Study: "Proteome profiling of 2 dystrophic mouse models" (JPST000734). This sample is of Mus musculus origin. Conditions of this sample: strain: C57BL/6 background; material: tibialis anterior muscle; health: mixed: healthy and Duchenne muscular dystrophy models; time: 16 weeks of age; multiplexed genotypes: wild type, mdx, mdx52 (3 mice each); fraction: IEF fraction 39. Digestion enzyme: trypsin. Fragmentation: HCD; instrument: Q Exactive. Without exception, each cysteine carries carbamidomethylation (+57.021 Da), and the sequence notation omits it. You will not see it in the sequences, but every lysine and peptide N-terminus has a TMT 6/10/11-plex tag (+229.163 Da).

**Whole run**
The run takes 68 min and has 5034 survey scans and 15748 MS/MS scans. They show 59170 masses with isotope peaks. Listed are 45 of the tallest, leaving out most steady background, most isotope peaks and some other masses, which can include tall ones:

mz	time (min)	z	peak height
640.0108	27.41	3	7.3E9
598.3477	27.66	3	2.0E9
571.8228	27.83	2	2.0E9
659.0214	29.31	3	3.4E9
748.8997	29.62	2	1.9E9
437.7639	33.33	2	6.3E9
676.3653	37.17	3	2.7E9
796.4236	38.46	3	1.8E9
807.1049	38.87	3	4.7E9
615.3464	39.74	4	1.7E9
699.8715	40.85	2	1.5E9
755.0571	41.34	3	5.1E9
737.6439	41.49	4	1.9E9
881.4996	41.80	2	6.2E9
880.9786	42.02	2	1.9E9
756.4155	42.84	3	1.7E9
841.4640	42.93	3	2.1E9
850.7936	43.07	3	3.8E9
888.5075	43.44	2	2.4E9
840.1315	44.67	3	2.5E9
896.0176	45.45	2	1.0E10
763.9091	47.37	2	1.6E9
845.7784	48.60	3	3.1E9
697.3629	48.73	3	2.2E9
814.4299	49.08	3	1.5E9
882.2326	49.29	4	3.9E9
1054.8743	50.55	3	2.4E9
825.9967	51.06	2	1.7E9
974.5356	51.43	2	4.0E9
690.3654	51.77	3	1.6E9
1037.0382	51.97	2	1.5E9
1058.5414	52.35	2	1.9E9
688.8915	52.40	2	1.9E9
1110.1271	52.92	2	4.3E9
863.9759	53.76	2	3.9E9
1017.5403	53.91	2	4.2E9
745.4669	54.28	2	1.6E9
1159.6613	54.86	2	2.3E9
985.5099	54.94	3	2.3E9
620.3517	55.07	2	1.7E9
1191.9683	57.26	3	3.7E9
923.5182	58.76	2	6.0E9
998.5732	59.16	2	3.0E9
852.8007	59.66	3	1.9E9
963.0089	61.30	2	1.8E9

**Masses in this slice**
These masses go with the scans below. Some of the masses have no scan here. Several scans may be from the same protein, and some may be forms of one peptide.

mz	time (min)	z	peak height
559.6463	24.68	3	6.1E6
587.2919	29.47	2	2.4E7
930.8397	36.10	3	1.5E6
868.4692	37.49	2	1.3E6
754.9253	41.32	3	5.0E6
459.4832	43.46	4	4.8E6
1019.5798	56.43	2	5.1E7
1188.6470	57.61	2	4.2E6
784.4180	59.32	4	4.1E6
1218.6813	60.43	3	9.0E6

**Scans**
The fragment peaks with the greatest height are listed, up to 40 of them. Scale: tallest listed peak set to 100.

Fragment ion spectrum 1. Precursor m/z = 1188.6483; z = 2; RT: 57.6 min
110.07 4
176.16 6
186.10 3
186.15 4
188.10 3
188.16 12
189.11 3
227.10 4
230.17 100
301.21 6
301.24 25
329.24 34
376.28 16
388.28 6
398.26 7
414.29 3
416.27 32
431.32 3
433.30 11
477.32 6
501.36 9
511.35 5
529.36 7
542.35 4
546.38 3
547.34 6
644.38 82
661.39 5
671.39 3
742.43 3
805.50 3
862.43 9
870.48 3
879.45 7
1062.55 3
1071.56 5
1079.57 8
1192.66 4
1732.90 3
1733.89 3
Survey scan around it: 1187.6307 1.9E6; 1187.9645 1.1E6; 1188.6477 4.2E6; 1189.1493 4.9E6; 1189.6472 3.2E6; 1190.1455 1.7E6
ID: VSIDPESNIISIW[Dioxidation]NNGK - 90%
Source protein: DNA topoisomerase 2-beta (Top2b, Q64511)
Identified fragments:
110.07 4 ?
176.16 6 ?
186.10 3 ?
186.15 4 ?
188.10 3 ?
188.16 12 ?
189.11 3 ?
227.10 4 PE internal
230.17 100 intact tag
301.21 6 ?
301.24 25 a1+
329.24 34 b1+
376.28 16 y1+
388.28 6 a2+
398.26 7 b2-H2O+
414.29 3 ?
416.27 32 b2+
431.32 3 ?
433.30 11 y2+
477.32 6 ?
501.36 9 a3+
511.35 5 b3-H2O+
529.36 7 b3+
542.35 4 ?
546.38 3 ?
547.34 6 y3+
644.38 82 b4+
661.39 5 y4+
671.39 3 ?
742.43 3 ?
805.50 3 ?
862.43 9 y5-NH3+
870.48 3 b6+
879.45 7 y5+
1062.55 3 y7-NH3+
1071.56 5 b8+
1079.57 8 y7+
1192.66 4 y8+
1732.90 3 y13+
1733.89 3 y13+ 13C

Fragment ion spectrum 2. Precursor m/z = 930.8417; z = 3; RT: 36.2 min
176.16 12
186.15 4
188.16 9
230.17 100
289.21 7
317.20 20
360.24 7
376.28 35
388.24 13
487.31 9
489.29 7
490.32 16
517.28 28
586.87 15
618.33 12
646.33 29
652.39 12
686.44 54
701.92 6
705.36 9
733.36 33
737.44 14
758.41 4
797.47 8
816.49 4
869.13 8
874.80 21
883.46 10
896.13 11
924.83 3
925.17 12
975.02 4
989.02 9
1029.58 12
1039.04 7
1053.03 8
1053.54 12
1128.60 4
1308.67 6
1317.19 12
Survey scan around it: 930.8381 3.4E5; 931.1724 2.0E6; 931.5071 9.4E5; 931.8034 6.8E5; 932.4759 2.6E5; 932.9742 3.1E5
ID: SAEESPSGTLEATEKEPVNK - 99%
Source protein: Zinc finger protein 638 (Znf638, Q61464)
Identified fragments:
176.16 12 ?
186.15 4 ?
188.16 9 ?
230.17 100 intact tag
289.21 7 a1+
317.20 20 b1+
360.24 7 a2+
376.28 35 y1+
388.24 13 b2+
487.31 9 EK internal
489.29 7 a3+
490.32 16 y2+
517.28 28 b3+
586.87 15 y6++
618.33 12 a4+
646.33 29 b4+
652.39 12 ?
686.44 54 y4+
701.92 6 y8++
705.36 9 a5+
733.36 33 b5+
737.44 14 y9++
758.41 4 ?
797.47 8 y5-H2O+
816.49 4 ?
869.13 8 ?
874.80 21 ?
883.46 10 ?
896.13 11 ?
924.83 3 parent-H2O+++
925.17 12 parent-NH3+++
975.02 4 ?
989.02 9 ?
1029.58 12 y15++
1039.04 7 ?
1053.03 8 b16++
1053.54 12 b16++ 13C
1128.60 4 y17-H2O++
1308.67 6 ?
1317.19 12 ?

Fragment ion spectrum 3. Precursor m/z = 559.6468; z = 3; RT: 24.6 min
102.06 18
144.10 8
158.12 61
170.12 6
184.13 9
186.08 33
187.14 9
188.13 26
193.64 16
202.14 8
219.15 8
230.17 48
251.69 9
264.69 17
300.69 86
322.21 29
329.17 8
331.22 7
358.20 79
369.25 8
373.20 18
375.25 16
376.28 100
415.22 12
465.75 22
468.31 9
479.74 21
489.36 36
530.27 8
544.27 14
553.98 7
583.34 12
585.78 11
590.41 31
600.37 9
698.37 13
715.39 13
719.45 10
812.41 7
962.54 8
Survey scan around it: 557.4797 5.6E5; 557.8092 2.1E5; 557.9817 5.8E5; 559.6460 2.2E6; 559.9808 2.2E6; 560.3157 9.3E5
ID: RVDDNEETIK - 99%
Source protein: Adenylate kinase isoenzyme 1 (Ak1, Q9R0Y5)
Identified fragments:
102.06 18 imm E
144.10 8 ?
158.12 61 ?
170.12 6 ?
184.13 9 ?
186.08 33 ?
187.14 9 ?
188.13 26 ?
193.64 16 b1++
202.14 8 ?
219.15 8 ?
230.17 48 intact tag
251.69 9 ?
264.69 17 ?
300.69 86 b3++
322.21 29 ?
329.17 8 ?
331.22 7 ?
358.20 79 b4++
369.25 8 ?
373.20 18 ?
375.25 16 ?
376.28 100 y1+
415.22 12 b5++
465.75 22 ?
468.31 9 b2-NH3+
479.74 21 b6++
489.36 36 y2+
530.27 8 ?
544.27 14 b7++
553.98 7 parent-NH3+++
583.34 12 b3-NH3+
585.78 11 b8-H2O++
590.41 31 y3+
600.37 9 b3+
698.37 13 b4-NH3+
715.39 13 b4+
719.45 10 y4+
812.41 7 b5-NH3+
962.54 8 y6+

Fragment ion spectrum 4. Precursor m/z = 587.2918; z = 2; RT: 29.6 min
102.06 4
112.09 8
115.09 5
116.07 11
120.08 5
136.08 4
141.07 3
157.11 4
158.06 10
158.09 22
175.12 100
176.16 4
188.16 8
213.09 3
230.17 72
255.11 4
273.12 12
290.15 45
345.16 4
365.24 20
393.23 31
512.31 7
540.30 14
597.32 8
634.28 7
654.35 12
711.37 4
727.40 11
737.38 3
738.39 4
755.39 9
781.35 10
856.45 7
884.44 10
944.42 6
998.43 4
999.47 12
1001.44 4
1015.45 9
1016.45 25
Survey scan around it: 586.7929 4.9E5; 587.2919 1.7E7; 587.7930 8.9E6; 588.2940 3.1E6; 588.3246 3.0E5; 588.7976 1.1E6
ID: YFGGTEDR - 99%
Source protein: Fascin (Fscn1, Q61553)
Identified fragments:
102.06 4 imm E
112.09 8 imm R-NH3
115.09 5 ?
116.07 11 ?
120.08 5 imm F
136.08 4 imm Y
141.07 3 ?
157.11 4 y1-H2O+
158.06 10 ?
158.09 22 y1-NH3+
175.12 100 y1+
176.16 4 ?
188.16 8 ?
213.09 3 ?
230.17 72 intact tag
255.11 4 ?
273.12 12 y2-NH3+
290.15 45 y2+
345.16 4 ?
365.24 20 a1+
393.23 31 b1+
512.31 7 a2+
540.30 14 b2+
597.32 8 b3+
634.28 7 y6+
654.35 12 b4+
711.37 4 ?
727.40 11 a5+
737.38 3 b5-H2O+
738.39 4 ?
755.39 9 b5+
781.35 10 y7+
856.45 7 a6+
884.44 10 b6+
944.42 6 ?
998.43 4 ?
999.47 12 b7+
1001.44 4 ?
1015.45 9 ?
1016.45 25 ?

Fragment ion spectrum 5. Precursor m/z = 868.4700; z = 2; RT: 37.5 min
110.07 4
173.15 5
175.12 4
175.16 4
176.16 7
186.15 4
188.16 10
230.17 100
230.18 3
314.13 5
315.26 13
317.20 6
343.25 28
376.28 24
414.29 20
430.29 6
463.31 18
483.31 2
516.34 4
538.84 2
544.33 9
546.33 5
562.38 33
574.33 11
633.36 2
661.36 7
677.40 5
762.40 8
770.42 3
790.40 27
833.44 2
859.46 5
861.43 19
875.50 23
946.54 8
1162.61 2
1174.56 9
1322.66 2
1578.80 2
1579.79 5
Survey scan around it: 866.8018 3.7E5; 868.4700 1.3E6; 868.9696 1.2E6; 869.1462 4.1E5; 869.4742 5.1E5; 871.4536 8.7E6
ID: LACSEAPTDVSK - 99%
Source protein: 182 kDa tankyrase-1-binding protein (Tnks1bp1, P58871)
Identified fragments:
110.07 4 ?
173.15 5 ?
175.12 4 ?
175.16 4 ?
176.16 7 ?
186.15 4 ?
188.16 10 ?
230.17 100 intact tag
230.18 3 ?
314.13 5 PTD internal
315.26 13 a1+
317.20 6 ?
343.25 28 b1+
376.28 24 y1+
414.29 20 b2+
430.29 6 ?
463.31 18 y2+
483.31 2 ?
516.34 4 ?
538.84 2 ?
544.33 9 ?
546.33 5 a3+
562.38 33 y3+
574.33 11 b3+
633.36 2 a4+
661.36 7 b4+
677.40 5 y4+
762.40 8 a5+
770.42 3 ?
790.40 27 b5+
833.44 2 a6+
859.46 5 parent-H2O++
861.43 19 b6+
875.50 23 y6+
946.54 8 y7+
1162.61 2 y9+
1174.56 9 b9+
1322.66 2 y10+
1578.80 2 ?
1579.79 5 ?

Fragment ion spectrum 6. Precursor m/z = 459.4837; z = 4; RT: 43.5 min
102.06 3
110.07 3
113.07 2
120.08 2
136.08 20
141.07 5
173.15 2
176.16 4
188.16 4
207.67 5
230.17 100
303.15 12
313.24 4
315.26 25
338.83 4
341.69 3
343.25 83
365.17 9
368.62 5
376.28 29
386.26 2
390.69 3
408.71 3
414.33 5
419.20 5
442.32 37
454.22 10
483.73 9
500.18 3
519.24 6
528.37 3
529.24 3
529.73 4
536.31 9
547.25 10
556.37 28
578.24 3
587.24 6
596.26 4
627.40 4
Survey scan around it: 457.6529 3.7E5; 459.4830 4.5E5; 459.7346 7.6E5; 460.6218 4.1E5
ID: LVNADGEAVYCK with a calcium ion in place of two protons (+37.947 Da) (unlocalised) - 90%
Source protein: Catalase (Cat, P24270)
Identified fragments:
102.06 3 ?
110.07 3 ?
113.07 2 ?
120.08 2 ?
136.08 20 imm Y
141.07 5 ?
173.15 2 ?
176.16 4 ?
188.16 4 ?
207.67 5 ?
230.17 100 intact tag
303.15 12 ?
313.24 4 ?
315.26 25 a1+
338.83 4 ?
341.69 3 ?
343.25 83 b1+
365.17 9 ?
368.62 5 ?
376.28 29 y1+
386.26 2 ?
390.69 3 ?
408.71 3 ?
414.33 5 a2+
419.20 5 ?
442.32 37 b2+
454.22 10 ?
483.73 9 ?
500.18 3 ?
519.24 6 ?
528.37 3 a3+
529.24 3 ?
529.73 4 ?
536.31 9 y2+
547.25 10 y7++
556.37 28 b3+
578.24 3 ?
587.24 6 ?
596.26 4 ?
627.40 4 b4+

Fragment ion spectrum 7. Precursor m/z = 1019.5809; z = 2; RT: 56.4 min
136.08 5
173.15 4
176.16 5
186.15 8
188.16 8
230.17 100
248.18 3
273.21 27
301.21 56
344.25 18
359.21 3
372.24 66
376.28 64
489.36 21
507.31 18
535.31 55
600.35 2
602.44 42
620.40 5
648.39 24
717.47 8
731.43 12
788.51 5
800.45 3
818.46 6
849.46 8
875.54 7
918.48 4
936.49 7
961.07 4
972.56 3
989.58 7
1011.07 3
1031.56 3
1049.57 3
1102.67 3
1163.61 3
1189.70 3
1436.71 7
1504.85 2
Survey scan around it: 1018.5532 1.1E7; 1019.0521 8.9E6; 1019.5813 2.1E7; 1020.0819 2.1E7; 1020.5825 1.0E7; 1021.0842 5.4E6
ID: AAYLQCLNSADLLK - 99%
Source protein: Myosin-8 (Myh8, P13542)
Identified fragments:
136.08 5 imm Y
173.15 4 ?
176.16 5 ?
186.15 8 ?
188.16 8 ?
230.17 100 intact tag
248.18 3 ?
273.21 27 a1+
301.21 56 b1+
344.25 18 a2+
359.21 3 ?
372.24 66 b2+
376.28 64 y1+
489.36 21 y2+
507.31 18 a3+
535.31 55 b3+
600.35 2 ?
602.44 42 y3+
620.40 5 a4+
648.39 24 b4+
717.47 8 y4+
731.43 12 ?
788.51 5 y5+
800.45 3 ?
818.46 6 ?
849.46 8 ?
875.54 7 y6+
918.48 4 b6-H2O+
936.49 7 b6+
961.07 4 ?
972.56 3 y7-NH3+
989.58 7 y7+
1011.07 3 parent-NH3++
1031.56 3 b7-H2O+
1049.57 3 b7+
1102.67 3 y8+
1163.61 3 b8+
1189.70 3 ?
1436.71 7 b11+
1504.85 2 ?

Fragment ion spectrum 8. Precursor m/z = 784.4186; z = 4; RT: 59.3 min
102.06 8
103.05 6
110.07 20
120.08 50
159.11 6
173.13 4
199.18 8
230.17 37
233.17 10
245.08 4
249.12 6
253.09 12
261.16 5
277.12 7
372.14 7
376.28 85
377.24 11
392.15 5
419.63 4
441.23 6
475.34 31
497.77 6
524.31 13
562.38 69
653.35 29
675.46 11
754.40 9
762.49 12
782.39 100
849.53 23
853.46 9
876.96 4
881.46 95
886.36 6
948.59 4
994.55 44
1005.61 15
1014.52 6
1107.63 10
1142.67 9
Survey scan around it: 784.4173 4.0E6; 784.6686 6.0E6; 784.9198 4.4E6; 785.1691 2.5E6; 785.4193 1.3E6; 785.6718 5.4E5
ID: FFEEVLLFEDELHDHGVSSLSVK - 99%
Source protein: TIP41-like protein (Tiprl, Q8BH58)
Identified fragments:
102.06 8 imm E
103.05 6 ?
110.07 20 imm H
120.08 50 imm F
159.11 6 ?
173.13 4 ?
199.18 8 ?
230.17 37 intact tag
233.17 10 LF-CO internal
245.08 4 ED internal
249.12 6 FE-CO internal
253.09 12 HD internal
261.16 5 LF internal
277.12 7 FE internal
372.14 7 ?
376.28 85 y1+
377.24 11 b1+
392.15 5 FED internal
419.63 4 ?
441.23 6 ?
475.34 31 y2+
497.77 6 ?
524.31 13 b2+
562.38 69 y3+
653.35 29 b3+
675.46 11 y4+
754.40 9 a4+
762.49 12 y5+
782.39 100 b4+
849.53 23 y6+
853.46 9 a5+
876.96 4 ?
881.46 95 b5+
886.36 6 ?
948.59 4 y7+
994.55 44 b6+
1005.61 15 y8+
1014.52 6 y16++
1107.63 10 b7+
1142.67 9 y9+

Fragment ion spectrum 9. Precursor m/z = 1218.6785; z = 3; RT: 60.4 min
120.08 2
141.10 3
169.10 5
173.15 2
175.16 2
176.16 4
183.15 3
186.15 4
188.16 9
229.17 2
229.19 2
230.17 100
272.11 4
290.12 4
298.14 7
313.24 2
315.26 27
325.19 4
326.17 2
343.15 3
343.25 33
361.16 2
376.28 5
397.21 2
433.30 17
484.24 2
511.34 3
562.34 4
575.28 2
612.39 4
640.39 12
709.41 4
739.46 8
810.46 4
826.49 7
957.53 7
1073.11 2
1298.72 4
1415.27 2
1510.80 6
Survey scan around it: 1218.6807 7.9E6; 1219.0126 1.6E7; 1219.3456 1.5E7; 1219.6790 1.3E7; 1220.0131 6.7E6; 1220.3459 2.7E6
ID: LPAEVSPINYSLCLKPDLLDFTFEGK - 99%
Source protein: Puromycin-sensitive aminopeptidase (Npepps, Q11011)
Identified fragments:
120.08 2 imm F
141.10 3 PA-CO internal
169.10 5 PA internal
173.15 2 ?
175.16 2 ?
176.16 4 ?
183.15 3 ?
186.15 4 ?
188.16 9 ?
229.17 2 ?
229.19 2 ?
230.17 100 intact tag
272.11 4 ?
290.12 4 ?
298.14 7 PAE internal
313.24 2 ?
315.26 27 a1+
325.19 4 PIN internal
326.17 2 PDL internal
343.15 3 SLC-H2O internal
343.25 33 b1+
361.16 2 SLC internal
376.28 5 y1+
397.21 2 PAEV internal
433.30 17 y2+
484.24 2 PAEVS internal
511.34 3 b3+
562.34 4 y3+
575.28 2 PINYS internal
612.39 4 a4+
640.39 12 b4+
709.41 4 y4+
739.46 8 b5+
810.46 4 y5+
826.49 7 b6+
957.53 7 y6+
1073.11 2 ?
1298.72 4 y9+
1415.27 2 ?
1510.80 6 y11+

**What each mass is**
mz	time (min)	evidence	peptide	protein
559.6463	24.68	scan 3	RVDDNEETIK	Ak1
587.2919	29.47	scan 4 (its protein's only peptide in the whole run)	YFGGTEDR	Fscn1 (rests on one peptide)
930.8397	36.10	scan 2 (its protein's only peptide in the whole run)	SAEESPSGTLEATEKEPVNK	Znf638 (rests on one peptide)
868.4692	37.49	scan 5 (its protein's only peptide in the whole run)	LACSEAPTDVSK	Tnks1bp1 (rests on one peptide)
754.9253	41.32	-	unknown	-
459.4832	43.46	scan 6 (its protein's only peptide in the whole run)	LVNADGEAVYCK with a calcium ion in place of two protons (+37.947 Da) (unlocalised)	Cat (rests on one peptide)
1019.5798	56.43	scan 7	AAYLQCLNSADLLK	Myh8
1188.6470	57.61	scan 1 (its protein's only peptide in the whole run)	VSIDPESNIISIW[Dioxidation]NNGK	Top2b (rests on one peptide)
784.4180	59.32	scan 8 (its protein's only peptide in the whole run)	FFEEVLLFEDELHDHGVSSLSVK	Tiprl (rests on one peptide)
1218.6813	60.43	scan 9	LPAEVSPINYSLCLKPDLLDFTFEGK	Npepps